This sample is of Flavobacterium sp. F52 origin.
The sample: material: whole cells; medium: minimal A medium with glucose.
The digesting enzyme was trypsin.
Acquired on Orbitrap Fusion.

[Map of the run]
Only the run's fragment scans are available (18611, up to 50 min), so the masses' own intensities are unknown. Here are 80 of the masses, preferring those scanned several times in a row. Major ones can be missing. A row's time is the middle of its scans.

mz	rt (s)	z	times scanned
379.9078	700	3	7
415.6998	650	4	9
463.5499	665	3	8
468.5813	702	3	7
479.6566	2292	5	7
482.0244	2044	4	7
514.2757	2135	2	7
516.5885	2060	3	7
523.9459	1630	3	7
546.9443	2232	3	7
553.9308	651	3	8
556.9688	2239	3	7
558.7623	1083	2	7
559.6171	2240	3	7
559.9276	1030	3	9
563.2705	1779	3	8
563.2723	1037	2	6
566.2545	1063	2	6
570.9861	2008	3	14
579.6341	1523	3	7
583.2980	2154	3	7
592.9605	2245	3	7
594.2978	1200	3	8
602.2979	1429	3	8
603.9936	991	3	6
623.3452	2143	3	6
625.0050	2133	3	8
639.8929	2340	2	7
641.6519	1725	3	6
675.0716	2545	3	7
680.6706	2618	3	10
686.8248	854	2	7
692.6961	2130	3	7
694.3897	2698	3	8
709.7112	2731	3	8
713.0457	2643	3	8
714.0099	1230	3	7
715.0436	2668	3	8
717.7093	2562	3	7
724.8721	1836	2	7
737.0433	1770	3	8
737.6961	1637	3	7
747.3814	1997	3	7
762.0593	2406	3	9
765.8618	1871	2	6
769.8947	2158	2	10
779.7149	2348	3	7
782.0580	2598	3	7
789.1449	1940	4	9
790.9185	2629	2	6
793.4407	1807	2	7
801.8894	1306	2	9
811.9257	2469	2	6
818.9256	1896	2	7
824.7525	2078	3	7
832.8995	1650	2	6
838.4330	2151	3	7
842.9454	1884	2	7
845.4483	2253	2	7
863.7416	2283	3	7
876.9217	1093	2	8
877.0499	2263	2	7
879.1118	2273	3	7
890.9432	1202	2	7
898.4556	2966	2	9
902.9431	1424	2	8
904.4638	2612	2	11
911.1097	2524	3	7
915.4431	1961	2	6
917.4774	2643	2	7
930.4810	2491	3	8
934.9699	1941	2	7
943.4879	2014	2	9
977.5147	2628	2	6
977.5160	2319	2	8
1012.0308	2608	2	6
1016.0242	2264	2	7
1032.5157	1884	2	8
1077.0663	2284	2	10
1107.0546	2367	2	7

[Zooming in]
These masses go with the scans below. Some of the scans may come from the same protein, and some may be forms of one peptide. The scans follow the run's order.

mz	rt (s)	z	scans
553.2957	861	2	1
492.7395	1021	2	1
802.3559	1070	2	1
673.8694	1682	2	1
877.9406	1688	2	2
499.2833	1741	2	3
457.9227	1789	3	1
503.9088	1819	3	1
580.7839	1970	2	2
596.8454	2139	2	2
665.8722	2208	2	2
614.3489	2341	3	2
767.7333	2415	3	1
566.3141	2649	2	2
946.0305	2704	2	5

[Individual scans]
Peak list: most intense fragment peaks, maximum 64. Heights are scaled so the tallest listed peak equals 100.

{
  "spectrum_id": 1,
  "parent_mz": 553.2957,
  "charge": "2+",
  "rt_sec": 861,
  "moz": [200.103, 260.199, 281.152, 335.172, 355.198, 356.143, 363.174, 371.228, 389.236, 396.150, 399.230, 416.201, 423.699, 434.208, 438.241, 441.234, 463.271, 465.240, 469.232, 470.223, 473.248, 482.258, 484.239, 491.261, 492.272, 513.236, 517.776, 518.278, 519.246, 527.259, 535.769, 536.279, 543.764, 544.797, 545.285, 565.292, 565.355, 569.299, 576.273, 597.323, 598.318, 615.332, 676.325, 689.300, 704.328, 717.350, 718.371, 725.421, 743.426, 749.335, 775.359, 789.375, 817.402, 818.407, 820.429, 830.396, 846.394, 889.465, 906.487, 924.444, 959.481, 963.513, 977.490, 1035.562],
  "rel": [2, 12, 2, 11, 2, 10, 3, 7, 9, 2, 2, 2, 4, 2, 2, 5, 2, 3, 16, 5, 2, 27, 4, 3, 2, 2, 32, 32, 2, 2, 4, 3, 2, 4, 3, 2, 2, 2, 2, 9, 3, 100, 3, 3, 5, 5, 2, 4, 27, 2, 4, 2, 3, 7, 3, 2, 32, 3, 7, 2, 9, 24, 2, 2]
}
Best hit: AAGYKPEELK [0.99]
Source protein: Alkanal monooxygenase alpha chain (luxA_2, A0AAC9D3C9, Flavobacterium anhuiense)
Assignments: 200.103 = b3, 260.199 = y2, 355.198 = KPE internal, 356.143 = PEE internal, 371.228 = y3-H2O, 389.236 = y3, 423.699 = b8^2+, 473.248 = b5-H2O, 482.258 = y8^2+, 484.239 = KPEE internal, 491.261 = b5, 517.776 = y9^2+, 518.278 = y4, 597.323 = y5-H2O, 615.332 = y5, 717.350 = b7, 725.421 = y6-H2O, 743.426 = y6, 846.394 = b8, 889.465 = y7-NH3, 906.487 = y7, 959.481 = b9, 963.513 = y8

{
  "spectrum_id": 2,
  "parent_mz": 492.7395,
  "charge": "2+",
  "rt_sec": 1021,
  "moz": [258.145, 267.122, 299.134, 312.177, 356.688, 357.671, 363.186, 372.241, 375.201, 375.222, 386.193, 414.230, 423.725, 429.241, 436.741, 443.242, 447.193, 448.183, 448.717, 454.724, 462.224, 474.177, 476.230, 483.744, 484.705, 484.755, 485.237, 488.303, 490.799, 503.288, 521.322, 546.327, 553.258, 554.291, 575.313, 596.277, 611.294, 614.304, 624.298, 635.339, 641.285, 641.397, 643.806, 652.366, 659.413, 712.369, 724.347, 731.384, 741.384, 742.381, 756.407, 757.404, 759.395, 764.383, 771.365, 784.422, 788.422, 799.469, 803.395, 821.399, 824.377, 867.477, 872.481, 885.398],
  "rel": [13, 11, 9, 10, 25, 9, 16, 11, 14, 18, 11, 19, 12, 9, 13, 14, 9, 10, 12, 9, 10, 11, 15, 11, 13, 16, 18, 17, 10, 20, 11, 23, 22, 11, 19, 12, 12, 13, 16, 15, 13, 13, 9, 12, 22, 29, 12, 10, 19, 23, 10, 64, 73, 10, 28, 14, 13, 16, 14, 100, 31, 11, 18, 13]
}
Best hit: YGEM[Oxidation]LVEK [0.99]
Source protein: GTP cyclohydrolase 1 (folE, A0AAC9D0S5, Flavobacterium anhuiense)
Assignments: 258.145 = y2-H2O, 375.222 = y3, 488.303 = y4, 635.339 = y5, 757.404 = y7-CH4SO, 764.383 = y6, 803.395 = y7-H2O, 821.399 = y7

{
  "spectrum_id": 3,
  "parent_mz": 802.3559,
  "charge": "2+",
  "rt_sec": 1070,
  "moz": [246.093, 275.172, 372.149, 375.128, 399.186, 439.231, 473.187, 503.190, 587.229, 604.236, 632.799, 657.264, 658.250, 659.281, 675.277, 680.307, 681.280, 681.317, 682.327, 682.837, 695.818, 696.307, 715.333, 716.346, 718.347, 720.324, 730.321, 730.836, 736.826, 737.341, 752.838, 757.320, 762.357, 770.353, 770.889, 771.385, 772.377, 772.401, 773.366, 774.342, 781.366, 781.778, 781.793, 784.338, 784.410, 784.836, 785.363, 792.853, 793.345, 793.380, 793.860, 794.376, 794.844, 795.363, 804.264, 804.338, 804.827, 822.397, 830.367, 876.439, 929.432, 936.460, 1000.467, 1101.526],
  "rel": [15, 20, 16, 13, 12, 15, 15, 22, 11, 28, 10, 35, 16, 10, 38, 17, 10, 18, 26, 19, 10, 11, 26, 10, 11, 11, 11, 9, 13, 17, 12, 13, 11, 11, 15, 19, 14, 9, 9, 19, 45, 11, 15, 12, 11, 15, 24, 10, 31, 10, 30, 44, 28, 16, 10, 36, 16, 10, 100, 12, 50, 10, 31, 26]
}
Best hit: unknown

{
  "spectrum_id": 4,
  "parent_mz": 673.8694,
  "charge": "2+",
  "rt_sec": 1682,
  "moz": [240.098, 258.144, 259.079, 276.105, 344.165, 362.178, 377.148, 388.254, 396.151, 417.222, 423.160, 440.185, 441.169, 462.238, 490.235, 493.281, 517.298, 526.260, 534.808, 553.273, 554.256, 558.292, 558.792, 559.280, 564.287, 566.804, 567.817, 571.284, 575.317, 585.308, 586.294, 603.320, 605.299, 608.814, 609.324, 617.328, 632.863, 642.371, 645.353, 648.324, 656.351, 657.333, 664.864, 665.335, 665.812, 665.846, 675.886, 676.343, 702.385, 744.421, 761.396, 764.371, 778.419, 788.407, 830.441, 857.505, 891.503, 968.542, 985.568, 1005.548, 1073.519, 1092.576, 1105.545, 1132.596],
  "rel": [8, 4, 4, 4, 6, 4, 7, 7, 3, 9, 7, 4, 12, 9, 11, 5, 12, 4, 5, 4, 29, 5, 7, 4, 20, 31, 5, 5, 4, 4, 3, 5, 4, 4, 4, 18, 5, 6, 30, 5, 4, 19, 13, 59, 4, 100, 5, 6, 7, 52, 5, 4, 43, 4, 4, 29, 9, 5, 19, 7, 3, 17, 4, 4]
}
Best hit: LTM[Oxidation]QIVQELQK [0.99]
Source protein: GTP cyclohydrolase 1 (folE, A0AAC9D0S5, Flavobacterium anhuiense)
Assignments: 258.144 = y2-NH3, 344.165 = b3-H2O, 362.178 = b3, 377.148 = TM[Oxidation]Q internal, 388.254 = y3, 462.238 = a4, 490.235 = b4, 493.281 = y8^2+, 517.298 = y4, 534.808 = y9-CH4SO^2+, 558.292 = y9-NH3^2+, 566.804 = y9^2+, 575.317 = a5, 585.308 = b5-H2O, 586.294 = b5-NH3, 603.320 = b5, 608.814 = y10-NH3^2+, 617.328 = y10^2+, 645.353 = y5, 664.864 = parent-H2O^2+, 702.385 = b6, 744.421 = y6, 830.441 = b7, 857.505 = y7, 968.542 = y8-NH3, 985.568 = y8, 1132.596 = y9

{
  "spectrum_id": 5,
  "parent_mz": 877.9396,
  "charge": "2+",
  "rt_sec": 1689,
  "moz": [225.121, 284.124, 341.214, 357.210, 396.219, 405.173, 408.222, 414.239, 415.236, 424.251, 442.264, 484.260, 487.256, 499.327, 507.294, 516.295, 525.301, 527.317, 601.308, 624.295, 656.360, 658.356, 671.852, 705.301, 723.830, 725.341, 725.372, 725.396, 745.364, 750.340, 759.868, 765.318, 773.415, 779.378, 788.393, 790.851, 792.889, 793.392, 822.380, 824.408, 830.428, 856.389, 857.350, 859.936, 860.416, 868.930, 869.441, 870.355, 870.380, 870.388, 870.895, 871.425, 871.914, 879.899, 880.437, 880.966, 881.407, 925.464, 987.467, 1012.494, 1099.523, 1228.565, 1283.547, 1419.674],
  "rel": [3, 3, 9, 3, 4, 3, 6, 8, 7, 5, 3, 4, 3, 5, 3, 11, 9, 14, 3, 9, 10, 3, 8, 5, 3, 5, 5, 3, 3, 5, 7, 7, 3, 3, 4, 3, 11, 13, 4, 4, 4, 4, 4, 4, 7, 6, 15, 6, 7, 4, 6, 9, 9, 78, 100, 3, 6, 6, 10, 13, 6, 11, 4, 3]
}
Best hit: GIKDIESSTVTSEFGGK [0.99]
Source protein: GTP cyclohydrolase 1 (folE, A0AAC9D0S5, Flavobacterium anhuiense)
Assignments: 357.210 = IKD internal, 396.219 = b4-H2O, 408.222 = y4, 414.239 = b4, 527.317 = b5, 601.308 = b12-NH3^2+, 624.295 = y6, 656.360 = b6, 725.341 = y7, 725.372 = b7-H2O, 792.889 = y15^2+, 793.392 = y15^2+ iso1, 824.408 = y8, 830.428 = b8, 868.930 = parent-H2O^2+, 925.464 = y9, 1012.494 = y10, 1099.523 = y11, 1228.565 = y12

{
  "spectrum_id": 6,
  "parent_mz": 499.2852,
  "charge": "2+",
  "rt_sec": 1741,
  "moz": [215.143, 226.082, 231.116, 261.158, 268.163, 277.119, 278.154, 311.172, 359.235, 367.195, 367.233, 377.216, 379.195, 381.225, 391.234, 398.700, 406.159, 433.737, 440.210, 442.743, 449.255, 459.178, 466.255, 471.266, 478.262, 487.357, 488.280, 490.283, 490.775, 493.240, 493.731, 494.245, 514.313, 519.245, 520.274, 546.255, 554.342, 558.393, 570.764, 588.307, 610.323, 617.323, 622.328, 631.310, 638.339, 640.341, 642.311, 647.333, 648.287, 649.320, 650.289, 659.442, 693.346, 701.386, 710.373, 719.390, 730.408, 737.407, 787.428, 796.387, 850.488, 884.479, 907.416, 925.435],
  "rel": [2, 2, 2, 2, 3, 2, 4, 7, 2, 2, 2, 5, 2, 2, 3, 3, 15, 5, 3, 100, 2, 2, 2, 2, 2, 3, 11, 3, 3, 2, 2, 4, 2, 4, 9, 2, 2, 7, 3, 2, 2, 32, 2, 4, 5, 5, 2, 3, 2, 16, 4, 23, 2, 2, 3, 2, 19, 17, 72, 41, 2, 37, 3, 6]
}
Best hit: IPGIEEAIR [0.99]
Source protein: Molybdopterin adenylyltransferase (moaC, A0AAC9GIW5, Flavobacterium anhuiense)
Assignments: 268.163 = b3, 359.235 = y3, 433.737 = y8-H2O^2+, 442.743 = y8^2+, 488.280 = y4, 490.283 = parent-H2O^2+, 490.775 = parent-NH3^2+, 617.323 = y5, 710.373 = b7, 730.408 = y6, 787.428 = y7, 884.479 = y8
Probable second peptide in the scan: FLVAWHPK, 2+, precursor 499.28. Ions: 261.158 = b2, 381.225 = y3, 638.339 = y5, 737.407 = y6, 850.488 = y7

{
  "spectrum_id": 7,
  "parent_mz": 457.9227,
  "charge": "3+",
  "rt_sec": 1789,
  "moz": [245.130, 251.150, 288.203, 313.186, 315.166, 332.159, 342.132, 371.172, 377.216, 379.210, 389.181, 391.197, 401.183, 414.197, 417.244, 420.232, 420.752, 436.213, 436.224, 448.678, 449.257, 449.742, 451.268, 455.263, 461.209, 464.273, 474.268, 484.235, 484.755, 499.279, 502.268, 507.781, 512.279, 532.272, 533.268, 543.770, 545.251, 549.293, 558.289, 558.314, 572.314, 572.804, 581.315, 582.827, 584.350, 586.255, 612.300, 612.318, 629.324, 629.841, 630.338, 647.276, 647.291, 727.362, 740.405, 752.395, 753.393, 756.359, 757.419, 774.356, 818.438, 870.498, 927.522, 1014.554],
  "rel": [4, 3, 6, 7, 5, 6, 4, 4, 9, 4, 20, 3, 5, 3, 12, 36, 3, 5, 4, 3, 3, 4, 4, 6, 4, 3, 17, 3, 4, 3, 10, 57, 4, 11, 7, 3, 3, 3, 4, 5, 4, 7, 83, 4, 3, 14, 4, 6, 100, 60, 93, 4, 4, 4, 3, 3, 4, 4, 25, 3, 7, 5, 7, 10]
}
Best hit: IPFSGIKPDEIR [0.99]
Assignments: 245.130 = PF internal, 288.203 = y2, 315.166 = y5^2+, 332.159 = PFS internal, 379.210 = y6^2+, 389.181 = PFSG internal, 417.244 = y3, 420.232 = y11^3+, 420.752 = b8^2+, 455.263 = y8-H2O^2+, 474.268 = a5, 502.268 = b5, 507.781 = y9^2+, 532.272 = y4, 572.314 = y10-H2O^2+, 572.804 = y10-NH3^2+, 581.315 = y10^2+, 612.300 = y5-NH3, 629.324 = y5, 629.841 = y11^2+, 630.338 = y11^2+ iso1, 757.419 = y6, 870.498 = y7, 927.522 = y8, 1014.554 = y9

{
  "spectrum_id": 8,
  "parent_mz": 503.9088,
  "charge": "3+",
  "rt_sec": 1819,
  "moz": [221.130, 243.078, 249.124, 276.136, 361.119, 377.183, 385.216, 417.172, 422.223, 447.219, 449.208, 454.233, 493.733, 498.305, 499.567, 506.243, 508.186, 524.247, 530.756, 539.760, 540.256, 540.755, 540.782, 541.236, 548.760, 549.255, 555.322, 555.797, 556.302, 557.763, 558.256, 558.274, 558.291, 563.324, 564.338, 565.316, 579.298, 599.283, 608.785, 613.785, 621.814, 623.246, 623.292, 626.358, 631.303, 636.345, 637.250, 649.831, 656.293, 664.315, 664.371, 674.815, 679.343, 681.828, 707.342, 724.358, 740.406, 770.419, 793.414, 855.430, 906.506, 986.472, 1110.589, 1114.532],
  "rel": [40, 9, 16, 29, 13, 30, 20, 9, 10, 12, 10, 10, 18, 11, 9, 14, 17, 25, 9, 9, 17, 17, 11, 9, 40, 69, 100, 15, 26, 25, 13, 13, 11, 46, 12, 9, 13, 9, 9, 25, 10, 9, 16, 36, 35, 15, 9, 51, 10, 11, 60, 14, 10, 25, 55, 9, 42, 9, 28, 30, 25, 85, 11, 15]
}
Best hit: FTFQMDNAGLTHK [0.99]
Source protein: Alkanal monooxygenase alpha chain (luxA_2, A0AAC9D3C9, Flavobacterium anhuiense)
Assignments: 221.130 = a2, 249.124 = b2, 276.136 = FQ internal, 361.119 = MDN internal, 377.183 = TFQ internal, 385.216 = y3, 493.733 = y9^2+, 498.305 = y4, 506.243 = b4-H2O, 524.247 = b4, 548.760 = y10-H2O^2+, 549.255 = y10-NH3^2+, 555.322 = y5, 557.763 = y10^2+, 626.358 = y6, 631.303 = y11^2+, 681.828 = y12^2+, 740.406 = y7, 855.430 = y8, 986.472 = y9, 1114.532 = y10

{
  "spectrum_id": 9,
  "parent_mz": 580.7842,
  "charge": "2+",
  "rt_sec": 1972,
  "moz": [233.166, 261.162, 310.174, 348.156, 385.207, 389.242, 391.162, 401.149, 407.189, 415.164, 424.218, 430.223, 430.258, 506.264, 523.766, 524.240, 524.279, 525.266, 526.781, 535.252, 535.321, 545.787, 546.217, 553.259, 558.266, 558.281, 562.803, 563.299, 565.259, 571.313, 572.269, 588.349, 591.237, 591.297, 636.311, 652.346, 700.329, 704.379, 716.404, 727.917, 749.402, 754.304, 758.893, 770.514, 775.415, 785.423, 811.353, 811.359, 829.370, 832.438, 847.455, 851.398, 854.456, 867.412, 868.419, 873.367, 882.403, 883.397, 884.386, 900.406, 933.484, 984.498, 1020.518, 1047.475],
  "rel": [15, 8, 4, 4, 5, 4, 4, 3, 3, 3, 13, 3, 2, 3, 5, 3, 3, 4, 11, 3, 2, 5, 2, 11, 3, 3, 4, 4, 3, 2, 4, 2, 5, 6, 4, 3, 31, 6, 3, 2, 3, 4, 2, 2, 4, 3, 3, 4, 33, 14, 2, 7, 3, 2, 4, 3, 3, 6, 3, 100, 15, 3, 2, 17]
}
Best hit: LFAEFENYK [0.99]
Source protein: Protein GrpE (grpE, A0A444W4F2, Flavobacterium anhuiense)
Assignments: 233.166 = a2, 261.162 = b2, 310.174 = y2, 348.156 = FAE internal, 391.162 = FEN internal, 407.189 = y3-NH3, 424.218 = y3, 524.240 = y8^2+, 535.252 = y4-H2O, 553.259 = y4, 572.269 = parent-NH3^2+, 700.329 = y5, 811.359 = y6-H2O, 829.370 = y6, 851.398 = b7, 882.403 = y7-H2O, 900.406 = y7, 1047.475 = y8

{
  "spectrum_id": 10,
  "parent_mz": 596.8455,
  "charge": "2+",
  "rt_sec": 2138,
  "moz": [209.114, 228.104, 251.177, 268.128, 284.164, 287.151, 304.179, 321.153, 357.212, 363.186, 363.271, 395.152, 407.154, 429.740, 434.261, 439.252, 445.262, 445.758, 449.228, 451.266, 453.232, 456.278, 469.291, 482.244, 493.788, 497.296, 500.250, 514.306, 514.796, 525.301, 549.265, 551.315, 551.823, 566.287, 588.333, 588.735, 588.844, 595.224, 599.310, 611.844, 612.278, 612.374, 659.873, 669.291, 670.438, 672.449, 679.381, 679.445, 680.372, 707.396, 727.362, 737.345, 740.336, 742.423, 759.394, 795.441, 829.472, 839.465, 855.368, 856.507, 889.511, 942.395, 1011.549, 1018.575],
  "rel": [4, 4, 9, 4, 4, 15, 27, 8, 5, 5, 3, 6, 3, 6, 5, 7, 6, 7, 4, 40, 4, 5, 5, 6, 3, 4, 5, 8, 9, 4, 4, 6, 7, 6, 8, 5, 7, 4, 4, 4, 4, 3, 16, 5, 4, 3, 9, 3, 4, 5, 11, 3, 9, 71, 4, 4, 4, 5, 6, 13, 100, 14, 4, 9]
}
Best hit: FRPLIDLYR [0.99]
Source protein: Alkanal monooxygenase alpha chain (luxA_2, A0AAC9D3C9, Flavobacterium anhuiense)
Assignments: 287.151 = b2-NH3, 304.179 = b2, 321.153 = y2-NH3, 439.252 = PLID internal, 445.262 = y7^2+, 451.266 = y3, 497.296 = b4-NH3, 514.306 = b4, 514.796 = y8-NH3^2+, 549.265 = y4-NH3, 566.287 = y4, 588.333 = parent-NH3^2+, 679.381 = y5, 742.423 = b6, 889.511 = y7, 1018.575 = b8

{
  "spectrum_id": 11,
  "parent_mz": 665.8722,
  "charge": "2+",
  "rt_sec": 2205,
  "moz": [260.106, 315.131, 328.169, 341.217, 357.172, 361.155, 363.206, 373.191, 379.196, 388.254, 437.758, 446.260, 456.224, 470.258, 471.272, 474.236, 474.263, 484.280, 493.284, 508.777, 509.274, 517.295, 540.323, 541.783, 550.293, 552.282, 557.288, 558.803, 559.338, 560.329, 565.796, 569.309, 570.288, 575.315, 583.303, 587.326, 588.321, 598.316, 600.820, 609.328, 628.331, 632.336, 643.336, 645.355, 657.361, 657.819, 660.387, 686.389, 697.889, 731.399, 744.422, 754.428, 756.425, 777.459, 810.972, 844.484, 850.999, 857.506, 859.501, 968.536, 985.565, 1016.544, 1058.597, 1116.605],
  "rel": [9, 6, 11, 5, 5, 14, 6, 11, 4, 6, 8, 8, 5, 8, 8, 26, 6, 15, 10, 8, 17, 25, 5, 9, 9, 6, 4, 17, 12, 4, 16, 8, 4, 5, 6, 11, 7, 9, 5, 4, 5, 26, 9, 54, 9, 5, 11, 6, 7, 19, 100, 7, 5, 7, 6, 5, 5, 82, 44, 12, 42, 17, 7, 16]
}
Against scan 4, the neutral mass is about 15.99 Da lighter. The peaks in common include scan 4's y3, y4, y5, y6, y7, y8 and y8^2+. Shifted by that mass, divided by the ion's charge: scan 4's b4 to 474.236, b5 to 587.326, b6 to 686.389, y9 to 1116.605, y9^2+ to 558.803.
Best hit: LTMQIVQELQK [0.99]
Source protein: GTP cyclohydrolase 1 (folE, A0AAC9D0S5, Flavobacterium anhuiense)
Assignments: 260.106 = MQ internal, 328.169 = b3-H2O, 341.217 = QIV internal, 361.155 = TMQ internal, 373.191 = MQI internal, 388.254 = y3, 456.224 = b4-H2O, 470.258 = IVQE internal, 474.236 = b4, 484.280 = y8-H2O^2+, 493.284 = y8^2+, 517.295 = y4, 550.293 = y9-NH3^2+, 558.803 = y9^2+, 569.309 = b5-H2O, 570.288 = b5-NH3, 587.326 = b5, 600.820 = y10-NH3^2+, 609.328 = y10^2+, 628.331 = y5-NH3, 645.355 = y5, 657.361 = parent-NH3^2+, 686.389 = b6, 744.422 = y6, 857.506 = y7, 968.536 = y8-NH3, 985.565 = y8, 1116.605 = y9

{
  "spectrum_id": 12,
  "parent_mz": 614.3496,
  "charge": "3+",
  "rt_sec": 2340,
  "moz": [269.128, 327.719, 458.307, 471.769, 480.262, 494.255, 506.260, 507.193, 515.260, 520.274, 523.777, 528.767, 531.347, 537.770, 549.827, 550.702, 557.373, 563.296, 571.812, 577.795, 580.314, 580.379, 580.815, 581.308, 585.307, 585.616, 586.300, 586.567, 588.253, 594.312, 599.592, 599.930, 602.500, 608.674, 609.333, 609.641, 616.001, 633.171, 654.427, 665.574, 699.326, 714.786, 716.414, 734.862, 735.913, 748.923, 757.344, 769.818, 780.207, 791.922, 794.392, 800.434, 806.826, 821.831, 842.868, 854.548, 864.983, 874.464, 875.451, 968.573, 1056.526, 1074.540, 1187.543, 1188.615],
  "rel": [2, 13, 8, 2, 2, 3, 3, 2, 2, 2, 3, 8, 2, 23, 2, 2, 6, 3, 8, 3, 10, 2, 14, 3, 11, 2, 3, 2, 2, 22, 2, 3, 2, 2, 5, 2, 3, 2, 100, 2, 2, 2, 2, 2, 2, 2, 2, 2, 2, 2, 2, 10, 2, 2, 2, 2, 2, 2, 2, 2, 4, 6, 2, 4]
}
Best hit: IKEFHAFNSIPVLGLR [0.99]
Source protein: Dipeptidase E (SAMN02927916_4462, A0ABY0M3N6, Flavobacterium anhuiense)
Assignments: 327.719 = y6^2+, 458.307 = y4, 494.255 = b8^2+, 528.767 = b9-H2O^2+, 537.770 = b9^2+, 557.373 = y5, 585.307 = b10-H2O^2+, 594.312 = b10^2+, 608.674 = parent-NH3^3+, 654.427 = y6, 735.913 = y13^2+, 748.923 = b13^2+, 791.922 = y14-NH3^2+, 800.434 = y14^2+, 854.548 = y8, 968.573 = y9, 1056.526 = b9-H2O, 1074.540 = b9

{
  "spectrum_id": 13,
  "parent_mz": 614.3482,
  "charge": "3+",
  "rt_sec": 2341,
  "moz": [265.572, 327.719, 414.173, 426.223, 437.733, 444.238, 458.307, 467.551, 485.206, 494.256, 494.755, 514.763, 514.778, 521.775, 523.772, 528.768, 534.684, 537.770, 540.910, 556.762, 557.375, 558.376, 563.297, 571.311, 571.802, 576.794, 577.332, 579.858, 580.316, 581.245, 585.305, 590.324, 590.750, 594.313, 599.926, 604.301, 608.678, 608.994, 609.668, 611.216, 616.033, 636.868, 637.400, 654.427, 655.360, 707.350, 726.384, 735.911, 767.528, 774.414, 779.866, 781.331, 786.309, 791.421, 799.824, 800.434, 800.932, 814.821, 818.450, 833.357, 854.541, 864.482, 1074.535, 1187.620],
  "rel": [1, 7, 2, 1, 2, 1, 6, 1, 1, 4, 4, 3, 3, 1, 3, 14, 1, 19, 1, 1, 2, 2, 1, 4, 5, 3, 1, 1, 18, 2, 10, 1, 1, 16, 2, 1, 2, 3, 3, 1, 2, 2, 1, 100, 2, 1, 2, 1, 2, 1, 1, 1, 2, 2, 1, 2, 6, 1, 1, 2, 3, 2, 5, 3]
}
Same precursor as scan 12 and at about the same time. Shared peaks include scan 12's b10^2+, y4, y5, y6, y6^2+, y8, y13^2+ and y14^2+.
Best hit: IKEFHAFNSIPVLGLR [0.99]
Source protein: Dipeptidase E (SAMN02927916_4462, A0ABY0M3N6, Flavobacterium anhuiense)
Assignments: 327.719 = y6^2+, 414.173 = EFH internal, 458.307 = y4, 494.256 = b8^2+, 494.755 = b8^2+ iso1, 528.768 = b9-H2O^2+, 537.770 = b9^2+, 557.375 = y5, 585.305 = b10-H2O^2+, 594.313 = b10^2+, 608.678 = parent-NH3^3+, 637.400 = y6-NH3, 654.427 = y6, 655.360 = b5, 726.384 = b6, 735.911 = y13^2+, 791.421 = y14-H2O^2+, 800.434 = y14^2+, 854.541 = y8, 864.482 = y15^2+, 1074.535 = b9, 1187.620 = b10

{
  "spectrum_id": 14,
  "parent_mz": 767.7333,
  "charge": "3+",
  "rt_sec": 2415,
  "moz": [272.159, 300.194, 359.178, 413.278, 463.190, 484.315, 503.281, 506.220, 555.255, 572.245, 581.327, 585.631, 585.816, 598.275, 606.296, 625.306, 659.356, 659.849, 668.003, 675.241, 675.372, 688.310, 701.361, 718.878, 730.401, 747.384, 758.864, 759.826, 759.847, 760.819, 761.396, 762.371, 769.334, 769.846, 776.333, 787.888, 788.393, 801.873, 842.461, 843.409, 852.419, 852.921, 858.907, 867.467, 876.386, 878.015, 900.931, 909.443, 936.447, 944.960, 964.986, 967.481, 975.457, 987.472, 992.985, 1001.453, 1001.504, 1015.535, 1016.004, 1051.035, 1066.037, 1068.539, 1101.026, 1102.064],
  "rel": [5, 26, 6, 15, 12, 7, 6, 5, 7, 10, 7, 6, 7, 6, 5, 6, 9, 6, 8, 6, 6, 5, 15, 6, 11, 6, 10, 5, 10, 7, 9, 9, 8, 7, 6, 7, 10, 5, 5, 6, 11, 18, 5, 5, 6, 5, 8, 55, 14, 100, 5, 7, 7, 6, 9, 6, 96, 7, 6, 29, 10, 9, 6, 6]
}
Best hit: SLVIANEEQFGVFHNLNEIK [0.99]
Assignments: 300.194 = b3, 413.278 = b4, 484.315 = b5, 503.281 = y4, 581.327 = b6-NH3, 585.816 = y10^2+, 659.356 = y11^2+, 668.003 = y17^3+, 730.401 = y6, 787.888 = y13^2+, 788.393 = y13^2+ iso1, 843.409 = b15^2+, 852.419 = y14^2+, 852.921 = y14^2+ iso1, 867.467 = y7, 900.931 = y15-NH3^2+, 909.443 = y15^2+, 936.447 = y16-NH3^2+, 944.960 = y16^2+, 967.481 = b9-NH3, 992.985 = y17-NH3^2+, 1001.504 = y17^2+, 1051.035 = y18^2+

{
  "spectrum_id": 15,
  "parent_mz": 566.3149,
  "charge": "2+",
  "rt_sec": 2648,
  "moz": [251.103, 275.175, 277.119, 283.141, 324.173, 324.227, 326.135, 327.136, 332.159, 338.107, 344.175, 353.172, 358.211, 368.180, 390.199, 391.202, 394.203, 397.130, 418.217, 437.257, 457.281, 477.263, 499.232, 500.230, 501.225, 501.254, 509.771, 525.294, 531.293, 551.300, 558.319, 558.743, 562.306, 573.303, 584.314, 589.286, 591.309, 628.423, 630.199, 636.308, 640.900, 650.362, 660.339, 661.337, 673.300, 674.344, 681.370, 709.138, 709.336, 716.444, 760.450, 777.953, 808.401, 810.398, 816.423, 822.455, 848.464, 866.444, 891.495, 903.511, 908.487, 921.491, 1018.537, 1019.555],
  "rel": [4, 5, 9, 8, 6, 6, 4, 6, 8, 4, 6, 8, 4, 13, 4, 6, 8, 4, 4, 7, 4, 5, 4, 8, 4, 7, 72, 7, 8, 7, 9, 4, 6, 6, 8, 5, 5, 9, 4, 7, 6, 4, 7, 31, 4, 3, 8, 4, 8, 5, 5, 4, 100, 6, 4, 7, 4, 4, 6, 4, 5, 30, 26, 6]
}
Best hit: IPLFGFFYK [0.90] or IPIFGFFYK [0.05]
Source protein: 1-acyl-sn-glycerol-3-phosphate acyltransferase (NU08_0585, A0A444W1S2, Flavobacterium anhuiense)
Assignments for the first candidate: 324.227 = b3, 358.211 = PLF internal, 499.232 = FGFF internal, 501.254 = y8-NH3^2+, 509.771 = y8^2+, 661.337 = y5, 808.401 = y6, 822.455 = b7, 921.491 = y7, 1018.537 = y8

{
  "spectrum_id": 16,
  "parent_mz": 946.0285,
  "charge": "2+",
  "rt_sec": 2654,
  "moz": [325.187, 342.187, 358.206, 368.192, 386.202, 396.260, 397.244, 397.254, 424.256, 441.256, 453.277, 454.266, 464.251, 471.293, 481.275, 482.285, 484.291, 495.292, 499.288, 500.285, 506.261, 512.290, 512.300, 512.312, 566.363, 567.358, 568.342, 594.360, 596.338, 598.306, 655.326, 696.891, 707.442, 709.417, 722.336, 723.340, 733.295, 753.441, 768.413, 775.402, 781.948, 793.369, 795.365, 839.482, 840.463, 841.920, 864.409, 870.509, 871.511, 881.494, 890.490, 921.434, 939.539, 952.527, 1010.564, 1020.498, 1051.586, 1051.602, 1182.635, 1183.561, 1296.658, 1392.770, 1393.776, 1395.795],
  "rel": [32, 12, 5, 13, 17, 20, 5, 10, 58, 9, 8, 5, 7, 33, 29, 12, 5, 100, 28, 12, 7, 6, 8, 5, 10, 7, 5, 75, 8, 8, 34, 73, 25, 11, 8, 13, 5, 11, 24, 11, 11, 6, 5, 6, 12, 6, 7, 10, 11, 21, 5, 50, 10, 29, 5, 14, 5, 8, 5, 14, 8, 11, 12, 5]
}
Best hit: AGSLGLPLMVAIIGGQTHR [0.99]
Source protein: Alkanal monooxygenase alpha chain (luxA_2, A0AAC9D3C9, Flavobacterium anhuiense)
Assignments: 358.206 = a5, 368.192 = b5-H2O, 386.202 = b5, 441.256 = PLMV internal, 471.293 = a6, 481.275 = b6-H2O, 499.288 = b6, 512.290 = PLMVA internal, 568.342 = a7, 596.338 = b7, 598.306 = y5, 655.326 = y6, 696.891 = y13^2+, 709.417 = b8, 753.441 = y14^2+, 768.413 = y7, 781.948 = y15^2+, 840.463 = b9, 881.494 = y8, 939.539 = b10, 952.527 = y9, 1010.564 = b11, 1051.602 = y10, 1182.635 = y11, 1392.770 = y13, 1393.776 = y13 iso1

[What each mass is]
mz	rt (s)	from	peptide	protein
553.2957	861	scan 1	AAGYKPEELK	Alkanal monooxygenase alpha chain (A0AAC9D3C9)
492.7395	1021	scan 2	YGEM[Oxidation]LVEK	folE
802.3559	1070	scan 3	no label	-
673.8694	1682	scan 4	LTM[Oxidation]QIVQELQK	folE
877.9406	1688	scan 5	GIKDIESSTVTSEFGGK	folE
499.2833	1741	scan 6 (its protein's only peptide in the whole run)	IPGIEEAIR	moaC (rests on one peptide)
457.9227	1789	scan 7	IPFSGIKPDEIR	-
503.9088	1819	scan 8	FTFQMDNAGLTHK	Alkanal monooxygenase alpha chain (A0AAC9D3C9)
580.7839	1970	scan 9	LFAEFENYK	grpE
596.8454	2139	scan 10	FRPLIDLYR	Alkanal monooxygenase alpha chain (A0AAC9D3C9)
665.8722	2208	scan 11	LTMQIVQELQK	folE
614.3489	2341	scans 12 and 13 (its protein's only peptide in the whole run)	IKEFHAFNSIPVLGLR	Dipeptidase E (A0ABY0M3N6) (rests on one peptide)
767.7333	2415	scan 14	SLVIANEEQFGVFHNLNEIK	-
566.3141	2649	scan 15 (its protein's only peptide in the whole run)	IPLFGFFYK	1-acyl-sn-glycerol-3-phosphate acyltransferase (A0A444W1S2) (rests on one peptide)
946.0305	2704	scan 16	AGSLGLPLMVAIIGGQTHR	Alkanal monooxygenase alpha chain (A0AAC9D3C9)

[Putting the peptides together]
- Scans 1, 8, 10 and 16: 4 peptides of Alkanal monooxygenase alpha chain (luxA_2, A0AAC9D3C9, Flavobacterium anhuiense). These scans cover residues 187-214, 219-228 and 308-320 of its 340 residues.
- Scans 2, 4, 5 and 11: 3 peptides of GTP cyclohydrolase 1 (folE, A0AAC9D0S5, Flavobacterium anhuiense). These scans cover residues 96-103, 155-165 and 187-203 of its 223 residues.